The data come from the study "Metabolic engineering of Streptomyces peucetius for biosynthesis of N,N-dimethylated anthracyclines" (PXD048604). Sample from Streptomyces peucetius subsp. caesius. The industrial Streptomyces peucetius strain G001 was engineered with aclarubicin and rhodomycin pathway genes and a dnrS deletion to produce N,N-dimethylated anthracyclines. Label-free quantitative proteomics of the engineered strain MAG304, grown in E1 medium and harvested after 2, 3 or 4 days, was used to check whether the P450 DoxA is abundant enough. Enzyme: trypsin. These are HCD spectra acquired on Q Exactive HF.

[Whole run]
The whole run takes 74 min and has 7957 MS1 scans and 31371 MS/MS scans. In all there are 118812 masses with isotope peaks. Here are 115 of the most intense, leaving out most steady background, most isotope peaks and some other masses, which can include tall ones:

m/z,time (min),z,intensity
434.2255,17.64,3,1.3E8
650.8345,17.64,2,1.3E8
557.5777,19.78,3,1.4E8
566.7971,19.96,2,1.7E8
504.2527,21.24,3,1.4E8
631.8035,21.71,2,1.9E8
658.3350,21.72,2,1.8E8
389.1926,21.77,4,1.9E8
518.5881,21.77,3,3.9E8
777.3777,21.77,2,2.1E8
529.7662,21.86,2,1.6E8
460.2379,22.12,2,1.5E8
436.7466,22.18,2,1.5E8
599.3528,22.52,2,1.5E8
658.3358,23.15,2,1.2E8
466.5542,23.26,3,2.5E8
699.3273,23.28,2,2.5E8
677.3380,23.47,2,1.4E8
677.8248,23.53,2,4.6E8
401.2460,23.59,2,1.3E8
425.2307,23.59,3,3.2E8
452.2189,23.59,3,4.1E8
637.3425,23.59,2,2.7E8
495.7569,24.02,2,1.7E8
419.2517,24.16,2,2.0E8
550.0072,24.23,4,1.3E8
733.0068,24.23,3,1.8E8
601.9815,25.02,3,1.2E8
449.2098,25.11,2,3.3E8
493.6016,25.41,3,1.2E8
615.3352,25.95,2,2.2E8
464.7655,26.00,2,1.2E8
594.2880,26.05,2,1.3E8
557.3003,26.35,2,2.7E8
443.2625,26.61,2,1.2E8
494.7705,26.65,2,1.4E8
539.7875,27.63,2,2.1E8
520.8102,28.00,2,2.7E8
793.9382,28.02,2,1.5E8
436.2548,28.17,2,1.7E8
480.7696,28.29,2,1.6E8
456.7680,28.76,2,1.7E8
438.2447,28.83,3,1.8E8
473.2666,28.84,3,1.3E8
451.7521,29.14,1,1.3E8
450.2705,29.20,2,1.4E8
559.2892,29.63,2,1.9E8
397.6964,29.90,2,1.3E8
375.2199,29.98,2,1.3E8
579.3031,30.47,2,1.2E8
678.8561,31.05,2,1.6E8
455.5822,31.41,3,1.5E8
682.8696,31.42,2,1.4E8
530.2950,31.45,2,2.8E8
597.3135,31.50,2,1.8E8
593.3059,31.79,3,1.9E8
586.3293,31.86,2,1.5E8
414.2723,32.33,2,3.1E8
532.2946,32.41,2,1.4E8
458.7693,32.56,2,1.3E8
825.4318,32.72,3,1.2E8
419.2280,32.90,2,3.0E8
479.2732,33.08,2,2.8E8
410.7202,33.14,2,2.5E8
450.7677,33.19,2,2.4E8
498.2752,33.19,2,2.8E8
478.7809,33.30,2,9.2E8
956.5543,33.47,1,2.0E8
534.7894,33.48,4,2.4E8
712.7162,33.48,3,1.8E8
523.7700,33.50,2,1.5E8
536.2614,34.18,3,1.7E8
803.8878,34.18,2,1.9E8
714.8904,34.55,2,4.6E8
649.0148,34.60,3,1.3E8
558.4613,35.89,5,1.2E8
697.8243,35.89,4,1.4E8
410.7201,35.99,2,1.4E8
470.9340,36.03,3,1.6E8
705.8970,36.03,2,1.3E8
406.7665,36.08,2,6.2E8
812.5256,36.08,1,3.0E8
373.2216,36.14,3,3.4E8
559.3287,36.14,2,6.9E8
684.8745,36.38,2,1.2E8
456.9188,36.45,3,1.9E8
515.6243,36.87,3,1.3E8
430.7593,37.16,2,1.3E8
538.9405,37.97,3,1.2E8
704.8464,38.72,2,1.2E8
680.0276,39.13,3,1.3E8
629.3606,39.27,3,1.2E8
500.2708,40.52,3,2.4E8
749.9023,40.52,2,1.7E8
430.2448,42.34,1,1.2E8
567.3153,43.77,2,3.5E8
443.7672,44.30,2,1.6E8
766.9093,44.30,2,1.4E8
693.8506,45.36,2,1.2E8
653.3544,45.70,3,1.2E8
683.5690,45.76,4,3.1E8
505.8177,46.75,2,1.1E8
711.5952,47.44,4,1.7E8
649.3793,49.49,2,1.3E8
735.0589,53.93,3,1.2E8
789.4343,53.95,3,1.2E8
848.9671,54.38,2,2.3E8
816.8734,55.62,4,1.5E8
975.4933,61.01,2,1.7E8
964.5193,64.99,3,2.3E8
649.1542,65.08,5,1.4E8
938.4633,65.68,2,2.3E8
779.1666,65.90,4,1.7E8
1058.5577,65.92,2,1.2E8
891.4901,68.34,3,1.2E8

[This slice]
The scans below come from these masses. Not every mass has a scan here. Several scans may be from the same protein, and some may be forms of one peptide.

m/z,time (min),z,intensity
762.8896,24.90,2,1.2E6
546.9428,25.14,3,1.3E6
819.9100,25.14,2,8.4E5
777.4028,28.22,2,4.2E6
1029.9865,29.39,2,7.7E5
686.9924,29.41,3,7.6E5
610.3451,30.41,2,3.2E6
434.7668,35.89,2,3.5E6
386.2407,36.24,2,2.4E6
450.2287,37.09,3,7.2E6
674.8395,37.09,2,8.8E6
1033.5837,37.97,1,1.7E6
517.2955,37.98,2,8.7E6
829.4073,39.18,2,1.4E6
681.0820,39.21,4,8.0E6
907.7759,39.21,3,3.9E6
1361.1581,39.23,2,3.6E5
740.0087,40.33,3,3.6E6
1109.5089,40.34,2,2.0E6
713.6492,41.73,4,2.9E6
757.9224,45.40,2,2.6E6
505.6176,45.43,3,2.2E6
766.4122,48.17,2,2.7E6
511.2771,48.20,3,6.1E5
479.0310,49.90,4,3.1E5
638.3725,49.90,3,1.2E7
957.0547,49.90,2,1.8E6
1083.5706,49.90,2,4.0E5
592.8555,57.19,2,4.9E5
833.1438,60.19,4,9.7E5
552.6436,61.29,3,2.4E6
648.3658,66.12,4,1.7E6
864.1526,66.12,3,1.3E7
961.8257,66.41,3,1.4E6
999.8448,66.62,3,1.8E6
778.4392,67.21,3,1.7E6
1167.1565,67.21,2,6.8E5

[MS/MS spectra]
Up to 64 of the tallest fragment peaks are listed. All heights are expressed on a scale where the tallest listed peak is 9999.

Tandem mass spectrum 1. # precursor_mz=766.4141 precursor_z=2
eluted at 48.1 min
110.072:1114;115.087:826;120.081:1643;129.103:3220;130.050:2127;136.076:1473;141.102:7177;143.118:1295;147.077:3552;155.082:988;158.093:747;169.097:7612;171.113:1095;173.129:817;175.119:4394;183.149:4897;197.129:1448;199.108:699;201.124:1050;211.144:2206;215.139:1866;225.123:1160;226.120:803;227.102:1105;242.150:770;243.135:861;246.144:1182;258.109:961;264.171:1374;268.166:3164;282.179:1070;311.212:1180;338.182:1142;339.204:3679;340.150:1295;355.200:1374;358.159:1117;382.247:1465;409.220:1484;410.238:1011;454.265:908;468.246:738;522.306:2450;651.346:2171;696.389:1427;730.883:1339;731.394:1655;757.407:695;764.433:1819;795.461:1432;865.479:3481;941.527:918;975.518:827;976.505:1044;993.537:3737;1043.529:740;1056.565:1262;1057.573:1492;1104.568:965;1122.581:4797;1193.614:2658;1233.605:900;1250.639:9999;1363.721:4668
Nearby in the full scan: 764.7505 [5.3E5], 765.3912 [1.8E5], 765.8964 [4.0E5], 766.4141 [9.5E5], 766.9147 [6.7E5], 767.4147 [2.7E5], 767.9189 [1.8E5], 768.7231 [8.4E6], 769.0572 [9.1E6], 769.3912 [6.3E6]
Ions assigned: 175.12 = y1 +R | 338.18 = y2 +Y | 409.22 = y3 +A | 522.31 = y4 +L | 651.35 = y5 +E | 764.43 = y6 +L | 865.48 = y7 +T | 993.54 = y8 +Q | 1122.58 = y9 +E | 1193.61 = y10 +A | 1250.64 = y11 +G | 1363.72 = y12 +L | 730.88 = y13^2+ +P | 169.10 = b2 +AP | 282.18 = b3 +L | 339.20 = b4 +G | 410.24 = b5 +A | 158.09 = y1-17 | 975.52 = y8-18 | 976.51 = y8-17 | 1104.57 = y9-18 | 1233.61 = y11-17 | 264.17 = b3-18 | 141.10 = a2 | 382.25 = a5 | 757.41 = parent-18^2+ | 143.12 = LG-28 internal | 171.11 = LG internal | 183.15 = PL-28 internal | 197.13 = TL-18 internal | 211.14 = PL internal | 215.14 = TL internal | 225.12 = LE-18 internal | 242.15 = LGA internal | 243.14 = LE internal | 258.11 = EQ internal | 268.17 = PLG internal | 468.25 = PLGAE internal | 136.08 = imm Y
Candidate sequences:
* APLGAEQTLELAYR, confident
Source protein: Maleylpyruvate isomerase family mycothiol-dependent enzyme (OGH68_19010, A0ABY6I8P4)

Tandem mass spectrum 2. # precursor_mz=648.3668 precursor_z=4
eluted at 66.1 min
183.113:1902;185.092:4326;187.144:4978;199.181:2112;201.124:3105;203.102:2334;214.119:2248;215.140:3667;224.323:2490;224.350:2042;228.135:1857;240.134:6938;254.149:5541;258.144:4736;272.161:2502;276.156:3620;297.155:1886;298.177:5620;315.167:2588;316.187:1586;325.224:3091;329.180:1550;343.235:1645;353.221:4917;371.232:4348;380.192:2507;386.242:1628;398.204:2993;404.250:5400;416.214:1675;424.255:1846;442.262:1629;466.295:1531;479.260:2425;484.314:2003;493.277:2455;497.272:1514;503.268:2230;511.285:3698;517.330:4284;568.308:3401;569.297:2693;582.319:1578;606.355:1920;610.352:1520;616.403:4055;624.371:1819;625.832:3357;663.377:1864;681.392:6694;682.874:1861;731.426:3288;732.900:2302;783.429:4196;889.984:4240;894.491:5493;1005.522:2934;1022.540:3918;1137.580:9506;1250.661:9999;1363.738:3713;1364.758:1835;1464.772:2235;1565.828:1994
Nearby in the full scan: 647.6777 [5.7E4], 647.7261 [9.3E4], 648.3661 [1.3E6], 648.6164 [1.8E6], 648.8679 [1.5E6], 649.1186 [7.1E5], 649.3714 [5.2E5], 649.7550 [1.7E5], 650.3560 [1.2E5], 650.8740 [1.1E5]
Ions assigned: 276.16 = y2 +EK | 404.25 = y3 +K | 517.33 = y4 +L | 616.40 = y5 +V | 731.43 = y6 +D | 894.49 = y7 +Y | 1022.54 = y8 +Q | 1137.58 = y9 +D | 569.30 = y9^2+ | 1250.66 = y10 +L | 625.83 = y10^2+ | 1363.74 = y11 +L | 1464.77 = y12 +T | 732.90 = y12^2+ | 1565.83 = y13 +T | 783.43 = y13^2+ | 889.98 = y16^2+ +GGV | 272.16 = b3 +LGT | 371.23 = b4 +V | 484.31 = b5 +I | 258.14 = y2-18 | 386.24 = y3-18 | 1005.52 = y8-17 | 503.27 = y8-17^2+ | 254.15 = b3-18 | 353.22 = b4-18 | 466.30 = b5-18 | 624.37 = b7-18 | 681.39 = b8-18 | 343.24 = a4 | 183.11 = TV-18 internal | 185.09 = TT-18 internal | 187.14 = TL-28 internal | 201.12 = TV internal | 203.10 = TT internal | 214.12 = GGV internal | 215.14 = TL internal | 228.14 = GIG internal | 298.18 = TTL-18 internal | 315.17 = SGIG internal | 316.19 = TTL internal | 329.18 = IASG internal
Candidate sequences:
* LGTVIASGIGGVTTLLDQYDVLKEK, confident
Source protein: 3-oxoacyl-[acyl-carrier-protein] synthase 2 (OGH68_10895, A0ABY6I6U0)

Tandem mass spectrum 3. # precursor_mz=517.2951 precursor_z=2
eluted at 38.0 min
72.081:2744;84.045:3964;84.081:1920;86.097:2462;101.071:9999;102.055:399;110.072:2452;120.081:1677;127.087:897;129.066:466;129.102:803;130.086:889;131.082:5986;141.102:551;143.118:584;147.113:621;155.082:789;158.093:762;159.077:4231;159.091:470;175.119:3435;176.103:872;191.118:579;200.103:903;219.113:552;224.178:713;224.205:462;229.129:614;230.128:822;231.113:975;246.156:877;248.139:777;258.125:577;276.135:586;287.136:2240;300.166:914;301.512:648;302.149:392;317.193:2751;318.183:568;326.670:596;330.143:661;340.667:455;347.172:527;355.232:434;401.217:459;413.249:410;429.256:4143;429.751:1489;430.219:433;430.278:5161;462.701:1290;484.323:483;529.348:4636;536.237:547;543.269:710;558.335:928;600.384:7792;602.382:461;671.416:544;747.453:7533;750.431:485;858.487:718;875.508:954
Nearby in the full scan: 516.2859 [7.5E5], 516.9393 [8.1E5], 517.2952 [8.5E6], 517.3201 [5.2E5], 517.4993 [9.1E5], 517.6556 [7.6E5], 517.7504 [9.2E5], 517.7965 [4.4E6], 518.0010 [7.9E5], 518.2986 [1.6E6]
Ions assigned: 175.12 = y1 +R | 246.16 = y2 +A | 317.19 = y3 +A | 430.28 = y4 +I | 529.35 = y5 +V | 600.38 = y6 +A | 747.45 = y7 +F | 875.51 = y8 +Q | 159.08 = b2 +SA | 287.14 = b3 +Q | 158.09 = y1-17 | 229.13 = y2-17 | 300.17 = y3-17 | 413.25 = y4-17 | 858.49 = y8-17 | 131.08 = a2 | 191.12 = FA-28 internal | 200.10 = AQ internal | 219.11 = FA internal | 248.14 = QF-28 internal | 276.14 = QF internal | 318.18 = FAV internal | 347.17 = AQF internal | 355.23 = AVIA internal | 72.08 = imm V | 84.05 = imm Q-17 | 86.10 = imm L/I | 101.07 = imm Q | 120.08 = imm F
Candidate sequences:
* SAQFAVIAAR, confident
Source protein: 3-oxoacyl-[acyl-carrier-protein] synthase 2 (OGH68_10895, A0ABY6I6U0)

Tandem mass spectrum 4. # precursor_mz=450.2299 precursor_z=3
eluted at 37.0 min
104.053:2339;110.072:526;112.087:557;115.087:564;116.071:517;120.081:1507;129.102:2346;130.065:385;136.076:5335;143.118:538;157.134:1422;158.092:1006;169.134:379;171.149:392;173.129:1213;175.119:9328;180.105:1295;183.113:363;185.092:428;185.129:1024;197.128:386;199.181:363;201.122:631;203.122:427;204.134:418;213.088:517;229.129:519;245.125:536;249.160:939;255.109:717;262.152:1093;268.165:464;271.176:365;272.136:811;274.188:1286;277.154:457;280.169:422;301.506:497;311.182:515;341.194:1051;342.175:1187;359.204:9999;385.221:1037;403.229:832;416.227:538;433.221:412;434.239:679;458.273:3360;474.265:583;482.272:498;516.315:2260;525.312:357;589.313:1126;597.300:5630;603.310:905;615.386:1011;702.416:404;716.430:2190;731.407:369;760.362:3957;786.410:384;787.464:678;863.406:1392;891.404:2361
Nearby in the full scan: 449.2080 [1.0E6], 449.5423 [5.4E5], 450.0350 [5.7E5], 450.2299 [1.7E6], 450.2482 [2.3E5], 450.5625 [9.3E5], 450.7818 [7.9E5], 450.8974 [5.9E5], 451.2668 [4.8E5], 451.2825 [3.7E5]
Ions assigned: 175.12 = y1 +R | 262.15 = y2 +S | 359.20 = y3 +P | 180.11 = y3^2+ | 458.27 = y4 +V | 589.31 = y5 +M | 272.14 = b2 +DR | 385.22 = b3 +L | 482.27 = b4 +P | 597.30 = b5 +D | 760.36 = b6 +Y | 891.40 = b7 +M | 158.09 = y1-17 | 245.13 = y2-17 | 341.19 = y3-18 | 342.18 = y3-17 | 255.11 = b2-17 | 863.41 = a7 | 169.13 = VP-28 internal | 185.09 = PS internal | 197.13 = VP internal | 213.09 = PD internal | 104.05 = imm M | 112.09 = imm R-17 | 136.08 = imm Y
Candidate sequences:
* DRLPDYMVPSR, confident

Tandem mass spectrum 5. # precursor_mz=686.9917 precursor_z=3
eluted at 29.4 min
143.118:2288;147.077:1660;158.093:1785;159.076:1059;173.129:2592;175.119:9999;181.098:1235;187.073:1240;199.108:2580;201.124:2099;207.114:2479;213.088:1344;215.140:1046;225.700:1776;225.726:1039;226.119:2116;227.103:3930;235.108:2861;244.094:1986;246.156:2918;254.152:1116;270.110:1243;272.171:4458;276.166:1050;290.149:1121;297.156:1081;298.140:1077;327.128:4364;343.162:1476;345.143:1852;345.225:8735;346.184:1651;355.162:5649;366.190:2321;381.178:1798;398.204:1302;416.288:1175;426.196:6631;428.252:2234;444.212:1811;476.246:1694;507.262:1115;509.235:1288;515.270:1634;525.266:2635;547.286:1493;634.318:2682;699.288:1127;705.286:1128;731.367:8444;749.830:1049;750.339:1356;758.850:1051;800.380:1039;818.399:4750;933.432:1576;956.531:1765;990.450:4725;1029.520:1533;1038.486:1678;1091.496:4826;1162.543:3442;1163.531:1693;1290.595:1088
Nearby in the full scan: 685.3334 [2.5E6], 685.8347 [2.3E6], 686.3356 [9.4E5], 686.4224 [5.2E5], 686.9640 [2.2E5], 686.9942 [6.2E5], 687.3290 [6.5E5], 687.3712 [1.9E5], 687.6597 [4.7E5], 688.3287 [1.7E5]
Ions assigned: 175.12 = y1 +R | 246.16 = y2 +A | 476.25 = y4 +TE | 547.29 = y5 +A | 634.32 = y6 +S | 731.37 = y7 +P | 366.19 = y7^2+ | 818.40 = y8 +S | 933.43 = y9 +D | 990.45 = y10 +G | 1091.50 = y11 +T | 1162.54 = y12 +A | 1290.60 = y13 +Q | 758.85 = y15^2+ +PE | 244.09 = b3 +GGE | 345.14 = b4 +T | 444.21 = b5 +V | 158.09 = y1-17 | 800.38 = y8-18 | 750.34 = y15-17^2+ | 327.13 = b4-18 | 426.20 = b5-18 | 525.27 = b6-18 | 159.08 = TG internal | 173.13 = TV-28 internal | 187.07 = GE internal | 199.11 = PE-28 internal | 201.12 = TV internal | 227.10 = PE internal | 343.16 = SPSA internal | 355.16 = PEQ internal
Candidate sequences:
* GGETVVPEQATGDSPSATEAR, confident

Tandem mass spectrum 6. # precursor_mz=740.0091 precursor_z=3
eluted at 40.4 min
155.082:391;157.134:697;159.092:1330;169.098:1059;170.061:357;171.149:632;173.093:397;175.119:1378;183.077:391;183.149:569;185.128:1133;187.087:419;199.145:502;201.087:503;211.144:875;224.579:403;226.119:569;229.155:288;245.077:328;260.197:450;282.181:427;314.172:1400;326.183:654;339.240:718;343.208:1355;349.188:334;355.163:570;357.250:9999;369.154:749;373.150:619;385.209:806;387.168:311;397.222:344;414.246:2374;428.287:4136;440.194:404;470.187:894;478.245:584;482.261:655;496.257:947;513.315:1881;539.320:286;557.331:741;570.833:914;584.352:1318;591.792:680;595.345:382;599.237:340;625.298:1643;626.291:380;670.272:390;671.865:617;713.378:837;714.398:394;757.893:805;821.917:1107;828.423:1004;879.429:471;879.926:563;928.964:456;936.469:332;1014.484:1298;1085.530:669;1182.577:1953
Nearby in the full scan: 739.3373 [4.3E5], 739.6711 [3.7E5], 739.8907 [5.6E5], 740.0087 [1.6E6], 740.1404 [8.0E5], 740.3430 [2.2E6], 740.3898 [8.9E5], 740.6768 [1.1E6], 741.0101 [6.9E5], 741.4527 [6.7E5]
Ions assigned: 175.12 = y1 +R | 343.21 = y3 +PA | 414.25 = y4 +A | 513.32 = y5 +V | 584.35 = y6 +A | 828.42 = y8 +DE | 1014.48 = y10 +GE | 1085.53 = y11 +A | 1182.58 = y12 +P | 591.79 = y12^2+ | 201.09 = b2 +EA | 387.17 = b3 +W | 326.18 = y3-17 | 397.22 = y4-17 | 183.08 = b2-18 | 369.15 = b3-18 | 440.19 = b4-18 | 173.09 = a2 | 226.12 = PAG internal | 355.16 = PAGE internal | 373.15 = WAD internal | 470.19 = PAGED internal | 159.09 = imm W
Candidate sequences:
* EAWADAGYTAPAGEDEAVAPAR, confident
Source protein: 3-oxoacyl-[acyl-carrier-protein] synthase 2 (OGH68_10895, A0ABY6I6U0)

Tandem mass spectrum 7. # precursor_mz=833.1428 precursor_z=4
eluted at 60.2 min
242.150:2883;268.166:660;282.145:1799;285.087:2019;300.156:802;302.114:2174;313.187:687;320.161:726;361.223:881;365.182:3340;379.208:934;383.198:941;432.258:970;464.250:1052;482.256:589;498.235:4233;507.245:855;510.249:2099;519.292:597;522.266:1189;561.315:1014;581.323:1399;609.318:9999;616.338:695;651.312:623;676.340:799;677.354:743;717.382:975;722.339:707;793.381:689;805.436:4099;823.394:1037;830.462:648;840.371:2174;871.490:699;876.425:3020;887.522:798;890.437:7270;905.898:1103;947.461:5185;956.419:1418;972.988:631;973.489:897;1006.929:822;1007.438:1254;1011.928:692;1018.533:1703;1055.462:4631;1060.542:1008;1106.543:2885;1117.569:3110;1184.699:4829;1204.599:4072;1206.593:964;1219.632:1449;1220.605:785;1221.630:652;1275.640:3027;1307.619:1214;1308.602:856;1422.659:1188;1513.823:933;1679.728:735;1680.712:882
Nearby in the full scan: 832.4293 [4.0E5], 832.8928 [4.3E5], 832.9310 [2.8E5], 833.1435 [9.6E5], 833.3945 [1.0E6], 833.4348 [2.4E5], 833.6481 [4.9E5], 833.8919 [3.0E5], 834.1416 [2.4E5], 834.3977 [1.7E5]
Ions assigned: 522.27 = y4 | 651.31 = y5 +E | 722.34 = y6 +A | 793.38 = y7 +A | 890.44 = y8 +P | 1018.53 = y9 +K | 383.20 = y10^3+ +E | 1307.62 = y11 +C(cam) | 1422.66 = y12 +D | 1679.73 = y15 +GAE | 840.37 = y15^2+ | 905.90 = y16^2+ +M | 956.42 = y17^2+ +T | 1006.93 = y18^2+ +T | 1055.46 = y19^2+ +P | 379.21 = b4 | 510.25 = b5 +M | 609.32 = b6 +V | 805.44 = b8 +PV | 1106.54 = b10 +WD | 1219.63 = b11 +L | 973.49 = b9-18 | 482.26 = a5 | 581.32 = a6 | 282.15 = PTT-18 internal | 300.16 = PTT internal | 302.11 = WD internal | 498.24 = PVWD internal | 1007.44 = y18^2+ M+1
Candidate sequences:
* AHGLMVPVWDLPTTMGAEDC(cam)EKPAAEFAER via the M+1 peak, confident
Source protein: SEC-C domain-containing protein (OGH68_18215, A0ABY6I8B1)

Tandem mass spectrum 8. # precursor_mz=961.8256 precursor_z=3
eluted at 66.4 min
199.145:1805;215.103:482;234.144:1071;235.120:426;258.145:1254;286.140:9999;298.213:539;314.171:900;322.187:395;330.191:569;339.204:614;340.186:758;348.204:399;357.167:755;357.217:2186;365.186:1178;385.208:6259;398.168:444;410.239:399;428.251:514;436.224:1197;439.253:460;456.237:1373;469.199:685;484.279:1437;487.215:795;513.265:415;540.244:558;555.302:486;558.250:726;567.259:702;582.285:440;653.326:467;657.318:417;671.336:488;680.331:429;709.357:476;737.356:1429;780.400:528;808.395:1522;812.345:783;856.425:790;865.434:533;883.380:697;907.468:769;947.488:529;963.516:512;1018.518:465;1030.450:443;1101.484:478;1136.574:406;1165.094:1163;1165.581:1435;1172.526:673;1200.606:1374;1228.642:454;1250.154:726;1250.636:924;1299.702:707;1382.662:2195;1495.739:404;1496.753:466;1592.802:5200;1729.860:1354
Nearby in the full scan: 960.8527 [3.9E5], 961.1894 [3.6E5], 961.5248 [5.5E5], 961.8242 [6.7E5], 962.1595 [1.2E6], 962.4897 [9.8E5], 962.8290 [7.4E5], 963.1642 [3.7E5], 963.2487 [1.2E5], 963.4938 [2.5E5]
Ions assigned: 234.14 = y2 +SK | 365.19 = y3 +M | 436.22 = y4 +A | 567.26 = y5 +M | 812.35 = y7 +NM | 883.38 = y8 +A | 1030.45 = y9 +F | 1101.48 = y10 +A | 1172.53 = y11 +A | 1382.66 = y13 +PI | 1495.74 = y14 +L | 1592.80 = y15 +P | 1729.86 = y16 +H | 865.43 = y16^2+ | 1136.57 = y22^2+ | 1165.09 = y23^2+ +G | 1200.61 = y24^2+ +A | 286.14 = b3 +ADV | 385.21 = b4 +V | 484.28 = b5 +V | 398.17 = y7-17^2+ | 856.43 = y16-18^2+ | 258.15 = a3 | 199.15 = VV internal | 215.10 = DV internal | 235.12 = HP internal | 298.21 = VVV internal | 314.17 = DVV internal | 322.19 = AIH internal | 348.20 = IHP internal | 1496.75 = y14 M+1
Candidate sequences:
* ADVVVAGGTEAAIHPLPIAAFANMMAMSK, confident
Source protein: 3-oxoacyl-[acyl-carrier-protein] synthase 2 (OGH68_10895, A0ABY6I6U0)

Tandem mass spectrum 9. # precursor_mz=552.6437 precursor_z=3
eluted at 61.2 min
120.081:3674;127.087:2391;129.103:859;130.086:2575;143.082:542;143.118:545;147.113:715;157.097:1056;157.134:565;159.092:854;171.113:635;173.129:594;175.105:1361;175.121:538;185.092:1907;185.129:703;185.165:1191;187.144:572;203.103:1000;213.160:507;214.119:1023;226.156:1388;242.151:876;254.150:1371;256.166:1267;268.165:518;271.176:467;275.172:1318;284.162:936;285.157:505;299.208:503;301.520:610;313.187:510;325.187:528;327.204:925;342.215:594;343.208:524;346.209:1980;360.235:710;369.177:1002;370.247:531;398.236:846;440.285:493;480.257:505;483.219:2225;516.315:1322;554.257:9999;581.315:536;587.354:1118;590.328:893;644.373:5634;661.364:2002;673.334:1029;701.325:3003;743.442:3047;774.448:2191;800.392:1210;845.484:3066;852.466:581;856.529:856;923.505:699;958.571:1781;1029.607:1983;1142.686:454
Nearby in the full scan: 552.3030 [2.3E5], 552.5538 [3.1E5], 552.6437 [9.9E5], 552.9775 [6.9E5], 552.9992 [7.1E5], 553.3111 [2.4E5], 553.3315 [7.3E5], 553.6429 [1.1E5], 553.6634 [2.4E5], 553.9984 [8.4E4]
Ions assigned: 147.11 = y1 +K | 275.17 = y3 +GA | 346.21 = y4 +A | 516.32 = y6 +GL | 587.35 = y7 +A | 644.37 = y8 +G | 743.44 = y9 +V | 856.53 = y10 +I | 254.15 = b2 +(cam)-PV | 369.18 = b3 +D | 483.22 = b4 +N | 554.26 = b5 +A | 701.33 = b6 +F | 800.39 = b7 +V | 129.10 = y1-18 | 130.09 = y1-17 | 127.09 = a1 | 226.16 = a2 | 673.33 = a6 | 143.12 = GL-28 internal | 157.10 = VG internal | 157.13 = LA-28 internal | 171.11 = GL internal | 185.13 = LA internal | 185.17 = VI-28 internal | 213.16 = VI internal | 242.15 = AGL internal | 285.16 = VGAG internal | 313.19 = AGLA internal | 120.08 = imm F
Candidate sequences:
* (cam)-PVDNAFVIVGAGLAGAK, leaning

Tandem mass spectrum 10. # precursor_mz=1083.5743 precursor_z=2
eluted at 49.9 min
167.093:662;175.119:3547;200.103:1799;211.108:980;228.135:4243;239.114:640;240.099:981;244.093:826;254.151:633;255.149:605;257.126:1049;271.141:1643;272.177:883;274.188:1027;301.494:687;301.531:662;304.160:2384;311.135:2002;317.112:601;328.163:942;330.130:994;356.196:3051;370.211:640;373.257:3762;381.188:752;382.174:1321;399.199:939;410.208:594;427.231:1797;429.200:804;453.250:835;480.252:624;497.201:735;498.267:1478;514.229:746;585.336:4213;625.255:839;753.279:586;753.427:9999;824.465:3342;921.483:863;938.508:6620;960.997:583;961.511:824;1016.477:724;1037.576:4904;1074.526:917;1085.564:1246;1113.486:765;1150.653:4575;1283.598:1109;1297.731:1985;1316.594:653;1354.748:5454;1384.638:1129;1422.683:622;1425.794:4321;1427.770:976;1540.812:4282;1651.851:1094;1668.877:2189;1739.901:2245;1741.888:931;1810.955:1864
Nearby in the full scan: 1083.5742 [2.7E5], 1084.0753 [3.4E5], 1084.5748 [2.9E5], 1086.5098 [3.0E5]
Ions assigned: 175.12 = y1 +R | 274.19 = y2 +V | 373.26 = y3 +V | 585.34 = y5 +PD | 753.43 = y7 +PA | 824.47 = y8 +A | 938.51 = y9 +N | 1037.58 = y10 +V | 1150.65 = y11 +L | 1297.73 = y12 +F | 1354.75 = y13 +G | 1425.79 = y14 +A | 1540.81 = y15 +D | 1668.88 = y16 +Q | 1739.90 = y17 +A | 1810.96 = y18 +A | 228.14 = b2 +VQ | 356.20 = b3 +Q | 427.23 = b4 +A | 498.27 = b5 +A | 1016.48 = b10 | 921.48 = y9-17 | 1651.85 = y16-17 | 961.00 = y19-18^2+ | 211.11 = b2-17 | 410.21 = b4-17 | 480.25 = b5-18 | 200.10 = QA internal | 244.09 = QD internal | 257.13 = QQ internal | 271.14 = QAA internal | 328.16 = QQA internal | 399.20 = QQAA internal
Candidate sequences:
* VQQAAQDAGFLVNAPAPDVVR, confident
Source protein: Acetylornithine aminotransferase (argD, A0ABY6I2F2)

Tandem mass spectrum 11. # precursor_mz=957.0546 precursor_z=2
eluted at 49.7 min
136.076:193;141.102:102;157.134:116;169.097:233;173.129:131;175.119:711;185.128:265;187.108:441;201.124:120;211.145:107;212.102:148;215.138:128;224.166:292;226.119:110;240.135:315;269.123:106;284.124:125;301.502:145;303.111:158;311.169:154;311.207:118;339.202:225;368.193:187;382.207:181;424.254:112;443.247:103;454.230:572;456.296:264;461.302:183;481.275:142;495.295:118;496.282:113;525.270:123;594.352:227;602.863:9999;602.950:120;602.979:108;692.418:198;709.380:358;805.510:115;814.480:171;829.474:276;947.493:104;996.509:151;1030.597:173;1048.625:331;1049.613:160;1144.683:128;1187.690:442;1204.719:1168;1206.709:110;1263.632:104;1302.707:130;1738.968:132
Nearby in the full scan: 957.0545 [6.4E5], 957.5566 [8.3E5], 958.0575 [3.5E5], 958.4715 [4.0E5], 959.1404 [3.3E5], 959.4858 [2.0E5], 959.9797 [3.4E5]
Ions assigned: 175.12 = y1 +R | 456.30 = y4 +PLA | 1204.72 = y11 | 602.86 = y11^2+ | 829.47 = y16^2+ | 185.13 = b2 +IA | 424.25 = b5 +APA | 495.30 = b6 +A | 594.35 = b7 +V | 709.38 = b8 +D | 1738.97 = b18 | 692.42 = y6-17 | 805.51 = y7-17 | 1187.69 = y11-17 | 1302.71 = y12-17 | 157.13 = a2 | 141.10 = AP-28 internal | 169.10 = AP internal | 211.15 = LP internal | 240.14 = AAP internal | 284.12 = PGE internal | 311.17 = AAPA internal | 339.20 = PAAV internal | 454.23 = PAAVD internal
Candidate sequences:
* IAAPAAVDPGEVLPRPLAR, fairly confident
Source protein: 3-oxoacyl-[acyl-carrier-protein] synthase 2 (OGH68_10895, A0ABY6I6U0)

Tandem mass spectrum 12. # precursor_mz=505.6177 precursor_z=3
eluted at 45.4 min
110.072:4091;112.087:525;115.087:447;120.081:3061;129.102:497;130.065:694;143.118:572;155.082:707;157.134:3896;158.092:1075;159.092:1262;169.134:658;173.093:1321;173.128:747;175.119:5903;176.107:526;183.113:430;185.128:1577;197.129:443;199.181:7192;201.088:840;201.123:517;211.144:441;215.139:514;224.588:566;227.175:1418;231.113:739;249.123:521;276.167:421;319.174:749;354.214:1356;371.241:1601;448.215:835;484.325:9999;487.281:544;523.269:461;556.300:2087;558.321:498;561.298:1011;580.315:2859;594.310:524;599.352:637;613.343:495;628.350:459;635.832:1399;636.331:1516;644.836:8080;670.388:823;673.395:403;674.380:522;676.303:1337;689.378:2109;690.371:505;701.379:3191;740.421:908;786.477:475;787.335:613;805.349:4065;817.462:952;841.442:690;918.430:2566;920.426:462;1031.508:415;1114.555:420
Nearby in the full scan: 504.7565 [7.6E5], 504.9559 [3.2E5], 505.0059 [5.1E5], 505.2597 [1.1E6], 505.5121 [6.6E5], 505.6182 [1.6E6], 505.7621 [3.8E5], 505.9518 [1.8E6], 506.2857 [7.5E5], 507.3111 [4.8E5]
Ions assigned: 175.12 = y1 +R | 371.24 = y3 +PV | 484.33 = y4 +L | 599.35 = y5 +D | 670.39 = y6 +A | 817.46 = y7 +F | 487.28 = y8^2+ +R | 580.32 = y10^2+ +GE | 644.84 = y11^2+ +E | 701.38 = y12^2+ +L | 227.18 = b2 +LL | 1031.51 = b9 | 158.09 = y1-17 | 354.21 = y3-17 | 635.83 = y11-18^2+ | 199.18 = a2 | 169.13 = PV-28 internal | 197.13 = PV internal | 211.14 = LP internal | 112.09 = imm R-17 | 120.08 = imm F | 636.33 = y11-18^2+ M+1
Candidate sequences:
* LLEGERFADLPVR, confident
Source protein: 3-oxoacyl-[acyl-carrier-protein] synthase 2 (OGH68_10895, A0ABY6I6U0)

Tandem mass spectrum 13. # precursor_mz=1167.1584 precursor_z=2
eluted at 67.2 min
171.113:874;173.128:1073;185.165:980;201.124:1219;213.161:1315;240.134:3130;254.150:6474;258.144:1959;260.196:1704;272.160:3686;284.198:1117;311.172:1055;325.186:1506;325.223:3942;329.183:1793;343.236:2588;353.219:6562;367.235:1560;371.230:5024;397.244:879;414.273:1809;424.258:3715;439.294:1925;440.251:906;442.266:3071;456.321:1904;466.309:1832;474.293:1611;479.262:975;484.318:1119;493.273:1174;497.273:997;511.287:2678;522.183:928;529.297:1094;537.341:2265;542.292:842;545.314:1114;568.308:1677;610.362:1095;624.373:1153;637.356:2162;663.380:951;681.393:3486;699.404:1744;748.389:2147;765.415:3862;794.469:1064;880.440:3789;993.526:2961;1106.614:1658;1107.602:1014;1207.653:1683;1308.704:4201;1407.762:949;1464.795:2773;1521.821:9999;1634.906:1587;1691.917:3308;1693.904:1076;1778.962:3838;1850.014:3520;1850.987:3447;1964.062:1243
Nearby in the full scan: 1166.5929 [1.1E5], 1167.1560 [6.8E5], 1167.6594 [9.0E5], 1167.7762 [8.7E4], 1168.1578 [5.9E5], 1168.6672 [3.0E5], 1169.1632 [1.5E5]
Compared with scan 2, the neutral mass is about 257.14 Da lighter. The peaks in common include that scan's b3, b4 and b5. Shifted by that mass: scan 2's y4 to 260.20 (y2 here), y6 to 474.29 (y4 here), y7 to 637.36 (y5 here), y8 to 765.42 (y6 here), y9 to 880.44 (y7 here).
Ions assigned: 260.20 = y2 +LK | 474.29 = y4 +DV | 637.36 = y5 +Y | 765.42 = y6 +Q | 880.44 = y7 +D | 993.53 = y8 +L | 1106.61 = y9 +L | 1207.65 = y10 +T | 1308.70 = y11 +T | 1407.76 = y12 +V | 1464.80 = y13 +G | 1521.82 = y14 +G | 1634.91 = y15 +I | 1691.92 = y16 +G | 1778.96 = y17 +S | 1850.01 = y18 +A | 171.11 = b2 +LG | 272.16 = b3 +T | 371.23 = b4 +V | 484.32 = b5 +I | 699.40 = b8 +ASG | 748.39 = y6-17 | 254.15 = b3-18 | 353.22 = b4-18 | 466.31 = b5-18 | 537.34 = b6-18 | 624.37 = b7-18 | 681.39 = b8-18 | 794.47 = b9-18 | 343.24 = a4 | 456.32 = a5 | 173.13 = TV-28 internal | 185.17 = VI-28 internal | 201.12 = TV internal | 213.16 = VI internal | 240.13 = GTV-18 internal | 258.14 = GTV internal | 284.20 = VIA internal | 329.18 = IASG internal | 522.18 = DQYD internal
Candidate sequences:
* LGTVIASGIGGVTTLLDQYDVLK, confident
Source protein: 3-oxoacyl-[acyl-carrier-protein] synthase 2 (OGH68_10895, A0ABY6I6U0)

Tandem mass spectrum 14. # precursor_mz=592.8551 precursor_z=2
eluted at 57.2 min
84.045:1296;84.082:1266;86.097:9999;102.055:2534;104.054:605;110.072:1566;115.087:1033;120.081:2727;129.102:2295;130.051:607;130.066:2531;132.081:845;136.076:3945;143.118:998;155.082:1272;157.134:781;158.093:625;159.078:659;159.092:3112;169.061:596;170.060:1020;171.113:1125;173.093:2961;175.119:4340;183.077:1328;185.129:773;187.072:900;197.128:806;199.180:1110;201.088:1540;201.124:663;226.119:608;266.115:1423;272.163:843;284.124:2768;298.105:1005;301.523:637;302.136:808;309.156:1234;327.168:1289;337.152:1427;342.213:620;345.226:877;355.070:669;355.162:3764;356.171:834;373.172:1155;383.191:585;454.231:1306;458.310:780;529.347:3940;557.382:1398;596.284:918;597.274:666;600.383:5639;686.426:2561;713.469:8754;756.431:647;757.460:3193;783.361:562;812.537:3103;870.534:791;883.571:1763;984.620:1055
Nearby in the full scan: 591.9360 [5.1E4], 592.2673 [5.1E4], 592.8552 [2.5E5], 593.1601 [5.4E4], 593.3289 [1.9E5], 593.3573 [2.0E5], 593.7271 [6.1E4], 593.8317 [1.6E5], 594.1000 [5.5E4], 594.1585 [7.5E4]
Ions assigned: 175.12 = y1 +R | 529.35 = y5 | 600.38 = y6 +A | 713.47 = y7 +L | 812.54 = y8 +V | 883.57 = y9 +A | 984.62 = y10 +T | 201.09 = b2 +EA | 302.14 = b3 +T | 373.17 = b4 +A | 158.09 = y1-17 | 342.21 = y3-17 | 183.08 = b2-18 | 284.12 = b3-18 | 355.16 = b4-18 | 454.23 = b5-18 | 102.06 = a1 | 173.09 = a2 | 143.12 = AV-28 internal | 157.13 = LA-28 internal | 171.11 = AV internal | 185.13 = LA internal | 272.16 = TAV internal | 84.05 = imm E-18 | 86.10 = imm L/I
Candidate sequences:
* EATAVLAGLLAR, confident
Likely co-fragmented peptide: EGELAEVLGLR, charge 2, m/z 593.33; its peaks: 187.07 = b2 | 345.23 = y3 | 458.31 = y4 | 557.38 = y5 | 757.46 = y7

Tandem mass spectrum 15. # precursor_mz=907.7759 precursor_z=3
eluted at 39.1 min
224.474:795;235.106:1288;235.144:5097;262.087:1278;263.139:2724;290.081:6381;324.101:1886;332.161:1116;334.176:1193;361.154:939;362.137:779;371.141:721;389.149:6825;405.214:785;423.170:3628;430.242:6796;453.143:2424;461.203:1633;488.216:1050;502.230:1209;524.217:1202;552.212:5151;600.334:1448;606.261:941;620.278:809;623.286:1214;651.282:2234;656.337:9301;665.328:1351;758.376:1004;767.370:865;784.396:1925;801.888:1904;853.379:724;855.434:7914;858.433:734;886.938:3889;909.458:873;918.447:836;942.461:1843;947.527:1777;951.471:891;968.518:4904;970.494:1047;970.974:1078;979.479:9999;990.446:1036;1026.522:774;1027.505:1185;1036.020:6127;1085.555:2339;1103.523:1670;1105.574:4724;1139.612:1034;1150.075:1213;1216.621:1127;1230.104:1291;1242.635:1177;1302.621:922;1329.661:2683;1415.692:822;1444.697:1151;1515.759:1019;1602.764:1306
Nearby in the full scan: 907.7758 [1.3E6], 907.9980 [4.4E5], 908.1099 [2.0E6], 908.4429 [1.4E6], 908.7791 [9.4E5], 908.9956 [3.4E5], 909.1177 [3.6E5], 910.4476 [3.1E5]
Ions assigned: 430.24 = y4 | 656.34 = y6 +PE | 784.40 = y7 +Q | 855.43 = y8 +A | 968.52 = y9 +I | 1105.57 = y10 +H | 1242.64 = y11 +H | 1329.66 = y12 +S | 1444.70 = y13 +D | 758.38 = y14^2+ +A | 1602.76 = y15 +S | 801.89 = y15^2+ | 858.43 = y16^2+ +L | 886.94 = y17^2+ +G | 979.48 = y19^2+ +GQ | 1036.02 = y20^2+ +L | 1085.56 = y21^2+ +V | 1150.08 = y22^2+ +E | 263.14 = b2 +VY | 423.17 = b3 +C(cam) | 552.21 = b4 +E | 651.28 = b5 +V | 767.37 = y7-17 | 942.46 = y18-17^2+ | 970.97 = y19-17^2+ | 1027.51 = y20-17^2+ | 1302.62 = y24-18^2+ | 235.14 = a2 | 524.22 = a4 | 623.29 = a5 | 262.09 = C(cam)E-28 internal | 290.08 = C(cam)E internal | 324.10 = YC(cam) internal | 371.14 = C(cam)EV-18 internal | 389.15 = C(cam)EV internal | 453.14 = YC(cam)E internal
Candidate sequences:
* VYC(cam)EVLGQGLSADSHHIAQPEPTGR, confident
Source protein: 3-oxoacyl-[acyl-carrier-protein] synthase 2 (OGH68_10895, A0ABY6I6U0)

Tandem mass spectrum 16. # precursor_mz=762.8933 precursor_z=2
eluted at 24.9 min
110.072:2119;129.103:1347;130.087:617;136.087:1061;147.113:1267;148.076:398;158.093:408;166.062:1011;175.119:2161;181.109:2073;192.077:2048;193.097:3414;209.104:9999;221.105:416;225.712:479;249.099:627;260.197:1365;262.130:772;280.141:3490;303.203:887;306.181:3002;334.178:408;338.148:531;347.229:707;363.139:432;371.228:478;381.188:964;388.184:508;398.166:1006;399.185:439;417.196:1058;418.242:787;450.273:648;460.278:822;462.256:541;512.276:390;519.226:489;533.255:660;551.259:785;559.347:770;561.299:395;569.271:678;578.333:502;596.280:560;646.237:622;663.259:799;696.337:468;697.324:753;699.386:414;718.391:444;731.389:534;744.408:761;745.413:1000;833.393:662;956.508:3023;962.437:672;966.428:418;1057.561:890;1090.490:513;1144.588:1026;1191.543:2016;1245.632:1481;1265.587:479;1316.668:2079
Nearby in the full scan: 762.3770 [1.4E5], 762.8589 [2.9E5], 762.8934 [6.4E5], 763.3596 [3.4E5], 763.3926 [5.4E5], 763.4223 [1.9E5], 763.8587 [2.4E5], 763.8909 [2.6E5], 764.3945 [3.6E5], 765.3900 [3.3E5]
Ions assigned: 147.11 = y1 +K | 260.20 = y2 +I | 460.28 = y4 +AE | 559.35 = y5 +V | 731.39 = y7 +GD | 956.51 = y9 +PQ | 1057.56 = y10 +T | 1144.59 = y11 +S | 1245.63 = y12 +T | 1316.67 = y13 +A | 209.10 = b2 +AH | 280.14 = b3 +A | 381.19 = b4 +T | 569.27 = b6 +ST | 966.43 = b10 | 533.26 = b11^2+ +V | 1265.59 = b13 +AE | 129.10 = y1-18 | 130.09 = y1-17 | 371.23 = y3-18 | 262.13 = b3-18 | 551.26 = b6-18 | 833.39 = b9-18 | 417.20 = b9-18^2+ | 181.11 = a2 | 398.17 = PQGD internal | 110.07 = imm H
Candidate sequences:
* AHATSTPQGDVAEIK, fairly confident
Source protein: 3-oxoacyl-[acyl-carrier-protein] synthase 2 (OGH68_10895, A0ABY6I6U0)

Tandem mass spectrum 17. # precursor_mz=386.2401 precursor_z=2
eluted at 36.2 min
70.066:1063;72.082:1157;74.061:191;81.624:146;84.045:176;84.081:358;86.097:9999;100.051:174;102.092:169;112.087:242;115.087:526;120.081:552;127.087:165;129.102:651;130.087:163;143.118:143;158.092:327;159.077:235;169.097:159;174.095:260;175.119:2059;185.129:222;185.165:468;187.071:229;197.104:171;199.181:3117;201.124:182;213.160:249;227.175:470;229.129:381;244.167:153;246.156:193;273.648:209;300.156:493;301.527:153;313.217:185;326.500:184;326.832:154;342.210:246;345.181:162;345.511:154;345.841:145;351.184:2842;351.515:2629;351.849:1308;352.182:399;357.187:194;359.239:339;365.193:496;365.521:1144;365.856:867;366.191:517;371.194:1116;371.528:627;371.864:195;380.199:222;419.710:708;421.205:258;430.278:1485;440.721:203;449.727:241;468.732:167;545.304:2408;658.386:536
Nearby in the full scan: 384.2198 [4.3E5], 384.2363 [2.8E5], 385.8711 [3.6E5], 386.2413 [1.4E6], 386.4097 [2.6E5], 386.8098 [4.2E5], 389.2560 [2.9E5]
Ions assigned: 175.12 = y1 +R | 246.16 = y2 +A | 359.24 = y3 +L | 430.28 = y4 +A | 545.30 = y5 +D | 658.39 = y6 +L | 227.18 = b2 +LL | 158.09 = y1-17 | 229.13 = y2-17 | 342.21 = y3-17 | 199.18 = a2 | 159.08 = DA-28 internal | 185.13 = AL internal | 187.07 = DA internal | 300.16 = LDA internal | 371.19 = DALA internal | 86.10 = imm L/I | 112.09 = imm R-17
Candidate sequences:
* LLDALAR, confident
Source protein: SEC-C domain-containing protein (OGH68_18215, A0ABY6I8B1)

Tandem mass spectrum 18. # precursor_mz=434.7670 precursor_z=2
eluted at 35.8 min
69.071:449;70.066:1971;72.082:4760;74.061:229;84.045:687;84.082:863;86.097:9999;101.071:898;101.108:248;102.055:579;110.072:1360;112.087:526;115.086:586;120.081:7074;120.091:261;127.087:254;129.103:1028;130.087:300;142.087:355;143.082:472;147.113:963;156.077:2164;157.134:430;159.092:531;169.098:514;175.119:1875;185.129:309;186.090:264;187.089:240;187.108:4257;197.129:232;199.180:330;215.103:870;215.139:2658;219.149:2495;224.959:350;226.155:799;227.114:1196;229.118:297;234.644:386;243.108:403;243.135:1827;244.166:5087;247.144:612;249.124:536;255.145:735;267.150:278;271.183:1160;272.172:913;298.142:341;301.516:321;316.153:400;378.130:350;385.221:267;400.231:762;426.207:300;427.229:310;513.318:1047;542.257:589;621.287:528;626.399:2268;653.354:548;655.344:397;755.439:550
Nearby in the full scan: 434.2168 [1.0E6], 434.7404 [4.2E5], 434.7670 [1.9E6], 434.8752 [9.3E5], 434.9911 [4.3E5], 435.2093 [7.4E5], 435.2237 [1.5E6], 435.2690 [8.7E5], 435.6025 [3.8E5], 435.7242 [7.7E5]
Ions assigned: 175.12 = y1 +R | 272.17 = y2 +P | 400.23 = y3 +Q | 513.32 = y4 +I | 626.40 = y5 +L | 755.44 = y6 +E | 243.14 = b2 +IE | 255.15 = y2-17 | 215.14 = a2 | 70.07 = imm P | 84.05 = imm E-18 | 86.10 = imm L/I | 101.07 = imm Q | 102.06 = imm E | 112.09 = imm R-17
Candidate sequences:
* IELIQPR, confident

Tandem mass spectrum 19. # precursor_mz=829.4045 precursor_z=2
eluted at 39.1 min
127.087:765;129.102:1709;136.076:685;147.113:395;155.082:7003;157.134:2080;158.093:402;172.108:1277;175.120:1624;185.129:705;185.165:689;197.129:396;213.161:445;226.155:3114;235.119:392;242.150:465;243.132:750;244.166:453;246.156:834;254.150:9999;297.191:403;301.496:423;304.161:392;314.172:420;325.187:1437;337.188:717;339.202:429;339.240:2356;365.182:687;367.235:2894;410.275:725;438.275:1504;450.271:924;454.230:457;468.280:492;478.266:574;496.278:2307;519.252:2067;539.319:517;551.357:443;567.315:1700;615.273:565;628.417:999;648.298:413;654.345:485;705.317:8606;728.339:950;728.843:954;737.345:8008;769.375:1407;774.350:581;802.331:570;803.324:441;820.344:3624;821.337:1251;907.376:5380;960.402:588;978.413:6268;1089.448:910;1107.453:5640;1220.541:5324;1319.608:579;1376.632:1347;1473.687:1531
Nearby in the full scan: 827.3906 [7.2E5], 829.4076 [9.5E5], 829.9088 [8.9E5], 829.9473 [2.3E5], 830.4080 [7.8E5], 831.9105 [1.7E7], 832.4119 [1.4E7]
Ions assigned: 519.25 = y5 | 648.30 = y6 +E | 705.32 = y7 +G | 820.34 = y8 +N(deam) | 907.38 = y9 +S | 978.41 = y10 +A | 1107.45 = y11 +E | 1220.54 = y12 +L | 1319.61 = y13 +V | 1376.63 = y14 +G | 1473.69 = y15 +P | 737.35 = y15^2+ | 185.13 = b2 +AL | 339.20 = b4 +PG | 438.28 = b5 +V | 551.36 = b6 +L | 802.33 = y8-18 | 803.32 = y8-17 | 960.40 = y10-18 | 1089.45 = y11-18 | 728.34 = y15-18^2+ | 157.13 = a2 | 410.28 = a5 | 127.09 = PG-28 internal | 155.08 = PG internal | 185.17 = VL-28 internal | 213.16 = VL internal | 243.13 = LE internal | 254.15 = PGV internal | 314.17 = LEA internal | 367.24 = LPGV internal | 496.28 = PGVLE internal | 567.32 = PGVLEA internal | 728.84 = y15-18^2+ M+1
Candidate sequences:
* ALPGVLEASN(deam)GEGRTGE, confident
Source protein: Acetylornithine aminotransferase (argD, A0ABY6I2F2)

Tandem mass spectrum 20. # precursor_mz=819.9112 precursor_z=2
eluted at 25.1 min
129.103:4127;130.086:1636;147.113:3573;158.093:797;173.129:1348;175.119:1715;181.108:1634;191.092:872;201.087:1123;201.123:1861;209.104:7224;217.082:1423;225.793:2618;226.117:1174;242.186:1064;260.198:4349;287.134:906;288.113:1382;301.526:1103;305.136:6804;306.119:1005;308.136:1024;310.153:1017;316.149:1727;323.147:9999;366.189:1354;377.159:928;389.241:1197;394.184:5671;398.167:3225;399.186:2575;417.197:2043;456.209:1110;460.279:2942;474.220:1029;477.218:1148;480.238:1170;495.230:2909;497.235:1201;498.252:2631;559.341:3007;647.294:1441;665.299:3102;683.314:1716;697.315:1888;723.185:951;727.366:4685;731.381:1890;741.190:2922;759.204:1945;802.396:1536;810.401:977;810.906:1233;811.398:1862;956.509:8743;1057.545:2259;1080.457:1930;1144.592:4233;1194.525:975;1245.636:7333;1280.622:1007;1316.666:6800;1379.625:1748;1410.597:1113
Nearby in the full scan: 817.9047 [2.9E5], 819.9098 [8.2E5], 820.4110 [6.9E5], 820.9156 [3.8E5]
Compared with scan 16, this peptide measures about 114.04 Da heavier. The peaks in common include that scan's y4, y5, y7, y9, y10, y11, y12 and y13. Shifted by that mass: scan 16's b2 to 323.15 (b3 here), b3 to 394.18 (b4 here), b4 to 495.23 (b5 here), b6 to 683.31 (b7 here), b10 to 1080.46 (b11 here).
Ions assigned: 147.11 = y1 +K | 260.20 = y2 +I | 389.24 = y3 +E | 460.28 = y4 +A | 559.34 = y5 +V | 731.38 = y7 +GD | 956.51 = y9 +PQ | 1057.55 = y10 +T | 1144.59 = y11 +S | 1245.64 = y12 +T | 1316.67 = y13 +A | 727.37 = y14^2+ +H | 323.15 = b3 +NAH | 394.18 = b4 +A | 495.23 = b5 +T | 683.31 = b7 +ST | 1080.46 = b11 | 1379.63 = b14 +VAE | 129.10 = y1-18 | 130.09 = y1-17 | 242.19 = y2-18 | 305.14 = b3-18 | 306.12 = b3-17 | 377.16 = b4-17 | 477.22 = b5-18 | 665.30 = b7-18 | 474.22 = b10-18^2+ | 158.09 = a2 | 366.19 = a4 | 810.91 = parent-18^2+ | 811.40 = parent-17^2+ | 181.11 = AH-28 internal | 201.09 = AE internal | 209.10 = AH internal | 310.15 = HAT internal | 398.17 = PQGD internal | 497.24 = PQGDV internal
Candidate sequences:
* NAHATSTPQGDVAEIK, confident
Source protein: 3-oxoacyl-[acyl-carrier-protein] synthase 2 (OGH68_10895, A0ABY6I6U0)

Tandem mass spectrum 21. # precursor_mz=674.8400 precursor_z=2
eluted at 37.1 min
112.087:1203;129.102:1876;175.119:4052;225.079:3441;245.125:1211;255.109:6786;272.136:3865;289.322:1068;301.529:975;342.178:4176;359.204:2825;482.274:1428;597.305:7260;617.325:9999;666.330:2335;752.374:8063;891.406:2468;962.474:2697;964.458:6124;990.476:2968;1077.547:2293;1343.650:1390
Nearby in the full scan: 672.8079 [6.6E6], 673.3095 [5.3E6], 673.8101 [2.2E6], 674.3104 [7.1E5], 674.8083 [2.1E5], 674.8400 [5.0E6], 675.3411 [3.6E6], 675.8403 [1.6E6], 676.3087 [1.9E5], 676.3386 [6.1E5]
Same neutral mass as scan 4, in a different charge state and at about the same time. Recurring here: that scan's b2, b4, b5, b7, y1 and y3.
Ions assigned: 175.12 = y1 +R | 359.20 = y3 +PS | 752.37 = y6 +YMV | 964.46 = y8 +PD | 1077.55 = y9 +L | 617.33 = y10^2+ +R | 272.14 = b2 +DR | 482.27 = b4 +LP | 597.31 = b5 +D | 891.41 = b7 +YM | 990.48 = b8 +V | 245.13 = y2-17 | 342.18 = y3-17 | 255.11 = b2-17 | 962.47 = a8 | 666.33 = parent-17^2+ | 112.09 = imm R-17
Candidate sequences:
* DRLPDYMVPSR, confident

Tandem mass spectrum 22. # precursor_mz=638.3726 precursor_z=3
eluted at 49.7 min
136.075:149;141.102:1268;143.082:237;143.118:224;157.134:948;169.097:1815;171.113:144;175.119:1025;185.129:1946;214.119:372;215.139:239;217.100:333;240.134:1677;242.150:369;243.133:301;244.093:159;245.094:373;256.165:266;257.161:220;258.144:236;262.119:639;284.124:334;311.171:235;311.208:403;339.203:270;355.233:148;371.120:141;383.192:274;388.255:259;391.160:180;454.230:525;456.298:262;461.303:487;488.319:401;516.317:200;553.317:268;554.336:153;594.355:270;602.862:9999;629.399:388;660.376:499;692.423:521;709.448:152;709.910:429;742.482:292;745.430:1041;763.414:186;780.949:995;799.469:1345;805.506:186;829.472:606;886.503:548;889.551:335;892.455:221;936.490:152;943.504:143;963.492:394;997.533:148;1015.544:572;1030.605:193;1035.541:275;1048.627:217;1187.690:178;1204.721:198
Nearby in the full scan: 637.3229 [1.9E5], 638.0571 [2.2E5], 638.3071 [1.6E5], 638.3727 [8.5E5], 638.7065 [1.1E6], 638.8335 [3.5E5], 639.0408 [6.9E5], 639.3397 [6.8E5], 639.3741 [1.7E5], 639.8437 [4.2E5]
The same neutral mass as scan 11, in a different charge state and at about the same time. The peaks in common include that scan's b2, b7, y1, y4, y11, y11^2+ and y16^2+.
Ions assigned: 175.12 = y1 +R | 456.30 = y4 +PLA | 709.45 = y6 +PR | 461.30 = y8^2+ +VL | 554.34 = y10^2+ +GE | 1204.72 = y11 +P | 602.86 = y11^2+ | 660.38 = y12^2+ +D | 709.91 = y13^2+ +V | 745.43 = y14^2+ +A | 780.95 = y15^2+ +A | 829.47 = y16^2+ +P | 553.32 = y16^3+ | 185.13 = b2 +IA | 256.17 = b3 +A | 594.36 = b7 | 692.42 = y6-17 | 805.51 = y7-17 | 1187.69 = y11-17 | 157.13 = a2 | 141.10 = AP-28 internal | 143.08 = AA internal | 143.12 = AV-28 internal | 169.10 = AP internal | 171.11 = AV internal | 240.13 = AAP internal | 242.15 = AAV internal | 284.12 = PGE internal | 311.17 = AAPA internal | 339.20 = PAAV internal | 383.19 = AVDP internal | 454.23 = PAAVD internal
Candidate sequences:
* IAAPAAVDPGEVLPRPLAR, confident
Source protein: 3-oxoacyl-[acyl-carrier-protein] synthase 2 (OGH68_10895, A0ABY6I6U0)

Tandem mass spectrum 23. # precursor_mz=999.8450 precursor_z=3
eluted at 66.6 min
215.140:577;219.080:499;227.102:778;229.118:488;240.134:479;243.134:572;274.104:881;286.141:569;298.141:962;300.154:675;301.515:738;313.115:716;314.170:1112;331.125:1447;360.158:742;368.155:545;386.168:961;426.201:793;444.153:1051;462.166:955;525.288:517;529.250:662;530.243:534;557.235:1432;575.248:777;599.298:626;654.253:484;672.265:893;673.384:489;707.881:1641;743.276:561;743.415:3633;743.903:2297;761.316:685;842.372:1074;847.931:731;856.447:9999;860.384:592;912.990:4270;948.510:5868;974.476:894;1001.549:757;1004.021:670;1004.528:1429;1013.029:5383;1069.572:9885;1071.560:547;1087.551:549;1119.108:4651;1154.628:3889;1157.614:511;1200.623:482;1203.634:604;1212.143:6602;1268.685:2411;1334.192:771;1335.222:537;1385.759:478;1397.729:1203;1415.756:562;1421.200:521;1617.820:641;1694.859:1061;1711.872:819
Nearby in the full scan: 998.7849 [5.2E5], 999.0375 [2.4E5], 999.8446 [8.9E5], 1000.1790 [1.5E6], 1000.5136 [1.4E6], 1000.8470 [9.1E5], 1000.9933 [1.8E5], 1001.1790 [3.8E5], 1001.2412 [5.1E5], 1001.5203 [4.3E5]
Ions assigned: 707.88 = y14^2+ | 856.45 = y17^2+ +PEA | 912.99 = y18^2+ +L | 948.51 = y19^2+ +A | 1013.03 = y20^2+ +E | 1069.57 = y21^2+ +L | 1119.11 = y22^2+ +V | 1154.63 = y23^2+ +A | 1212.14 = y24^2+ +D | 1268.69 = y25^2+ +L | 1334.19 = y26^2+ +M | 331.13 = b4 | 462.17 = b5 +M | 575.25 = b6 +L | 761.32 = b8 +DA | 860.38 = b9 +V | 525.29 = y5-17 | 1397.73 = y14-17 | 1694.86 = y17-17 | 847.93 = y17-17^2+ | 1004.02 = y20-18^2+ | 1004.53 = y20-17^2+ | 1203.63 = y24-17^2+ | 313.12 = b4-18 | 444.15 = b5-18 | 557.24 = b6-18 | 672.27 = b7-18 | 842.37 = b9-18 | 215.14 = LE-28 internal | 227.10 = PE internal | 229.12 = LD internal | 240.13 = APA internal | 243.13 = LE internal | 274.10 = TGD internal | 286.14 = DAV internal | 298.14 = PEA internal | 300.15 = LDA internal | 314.17 = LEA internal | 360.16 = DML internal
Candidate sequences:
* GTGDMLDAVLEALPEAPAQTFGTAVGGPRR, fairly confident

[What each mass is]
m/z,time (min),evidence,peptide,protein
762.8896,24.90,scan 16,AHATSTPQGDVAEIK,3-oxoacyl-[acyl-carrier-protein] synthase 2 (A0ABY6I6U0)
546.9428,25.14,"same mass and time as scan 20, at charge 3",NAHATSTPQGDVAEIK,3-oxoacyl-[acyl-carrier-protein] synthase 2 (A0ABY6I6U0)
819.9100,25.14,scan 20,NAHATSTPQGDVAEIK,3-oxoacyl-[acyl-carrier-protein] synthase 2 (A0ABY6I6U0)
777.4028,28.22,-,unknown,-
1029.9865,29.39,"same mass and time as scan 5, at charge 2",GGETVVPEQATGDSPSATEAR,-
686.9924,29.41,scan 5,GGETVVPEQATGDSPSATEAR,-
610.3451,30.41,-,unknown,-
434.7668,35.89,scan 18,IELIQPR,-
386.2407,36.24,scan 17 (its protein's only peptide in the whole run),LLDALAR,SEC-C domain-containing protein (A0ABY6I8B1) (rests on one peptide)
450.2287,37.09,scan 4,DRLPDYMVPSR,-
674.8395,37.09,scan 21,DRLPDYMVPSR,-
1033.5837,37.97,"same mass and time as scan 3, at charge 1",SAQFAVIAAR,3-oxoacyl-[acyl-carrier-protein] synthase 2 (A0ABY6I6U0)
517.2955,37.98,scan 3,SAQFAVIAAR,3-oxoacyl-[acyl-carrier-protein] synthase 2 (A0ABY6I6U0)
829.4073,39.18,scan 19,ALPGVLEASN(deam)GEGRTGE,argD
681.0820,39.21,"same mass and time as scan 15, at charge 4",VYC(cam)EVLGQGLSADSHHIAQPEPTGR,3-oxoacyl-[acyl-carrier-protein] synthase 2 (A0ABY6I6U0)
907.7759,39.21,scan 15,VYC(cam)EVLGQGLSADSHHIAQPEPTGR,3-oxoacyl-[acyl-carrier-protein] synthase 2 (A0ABY6I6U0)
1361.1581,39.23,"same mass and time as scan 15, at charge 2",VYC(cam)EVLGQGLSADSHHIAQPEPTGR,3-oxoacyl-[acyl-carrier-protein] synthase 2 (A0ABY6I6U0)
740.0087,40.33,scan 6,EAWADAGYTAPAGEDEAVAPAR,3-oxoacyl-[acyl-carrier-protein] synthase 2 (A0ABY6I6U0)
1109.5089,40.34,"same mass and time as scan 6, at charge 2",EAWADAGYTAPAGEDEAVAPAR,3-oxoacyl-[acyl-carrier-protein] synthase 2 (A0ABY6I6U0)
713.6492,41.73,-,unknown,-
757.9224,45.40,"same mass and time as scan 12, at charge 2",LLEGERFADLPVR,3-oxoacyl-[acyl-carrier-protein] synthase 2 (A0ABY6I6U0)
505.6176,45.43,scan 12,LLEGERFADLPVR,3-oxoacyl-[acyl-carrier-protein] synthase 2 (A0ABY6I6U0)
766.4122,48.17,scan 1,APLGAEQTLELAYR,Maleylpyruvate isomerase family mycothiol-dependent enzyme (A0ABY6I8P4)
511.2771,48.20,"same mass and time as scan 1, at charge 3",APLGAEQTLELAYR,Maleylpyruvate isomerase family mycothiol-dependent enzyme (A0ABY6I8P4)
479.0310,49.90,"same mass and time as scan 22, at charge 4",IAAPAAVDPGEVLPRPLAR,3-oxoacyl-[acyl-carrier-protein] synthase 2 (A0ABY6I6U0)
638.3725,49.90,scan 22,IAAPAAVDPGEVLPRPLAR,3-oxoacyl-[acyl-carrier-protein] synthase 2 (A0ABY6I6U0)
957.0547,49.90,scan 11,IAAPAAVDPGEVLPRPLAR,3-oxoacyl-[acyl-carrier-protein] synthase 2 (A0ABY6I6U0)
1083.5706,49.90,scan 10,VQQAAQDAGFLVNAPAPDVVR,argD
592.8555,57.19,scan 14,EATAVLAGLLAR,-
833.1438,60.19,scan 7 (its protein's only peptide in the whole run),AHGLMVPVWDLPTTMGAEDC(cam)EKPAAEFAER via the M+1 peak,SEC-C domain-containing protein (A0ABY6I8B1) (rests on one peptide)
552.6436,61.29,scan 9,(cam)-PVDNAFVIVGAGLAGAK (uncertain),-
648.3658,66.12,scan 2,LGTVIASGIGGVTTLLDQYDVLKEK,3-oxoacyl-[acyl-carrier-protein] synthase 2 (A0ABY6I6U0)
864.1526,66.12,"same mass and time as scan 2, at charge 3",LGTVIASGIGGVTTLLDQYDVLKEK,3-oxoacyl-[acyl-carrier-protein] synthase 2 (A0ABY6I6U0)
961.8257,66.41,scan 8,ADVVVAGGTEAAIHPLPIAAFANMMAMSK,3-oxoacyl-[acyl-carrier-protein] synthase 2 (A0ABY6I6U0)
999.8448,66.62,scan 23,GTGDMLDAVLEALPEAPAQTFGTAVGGPRR,-
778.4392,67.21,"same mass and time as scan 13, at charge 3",LGTVIASGIGGVTTLLDQYDVLK,3-oxoacyl-[acyl-carrier-protein] synthase 2 (A0ABY6I6U0)
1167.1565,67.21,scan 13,LGTVIASGIGGVTTLLDQYDVLK,3-oxoacyl-[acyl-carrier-protein] synthase 2 (A0ABY6I6U0)

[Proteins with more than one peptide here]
- Scans 2, 3, 6, 8, 11, 12, 13, 15, 16, 20 and 22: 10 peptides of 3-oxoacyl-[acyl-carrier-protein] synthase 2 (OGH68_10895, A0ABY6I6U0). These scans cover residues 39-70, 75-131, 189-217, 260-284 and 308-323 of its 420 residues.
- Scans 7 and 17: 2 peptides of SEC-C domain-containing protein (OGH68_18215, A0ABY6I8B1). These scans cover residues 244-250 and 271-300 of its 330 residues.
- Scans 10 and 19: 2 peptides of Acetylornithine aminotransferase (argD, A0ABY6I2F2). These scans cover residues 347-367 and 385-401 of its 401 residues.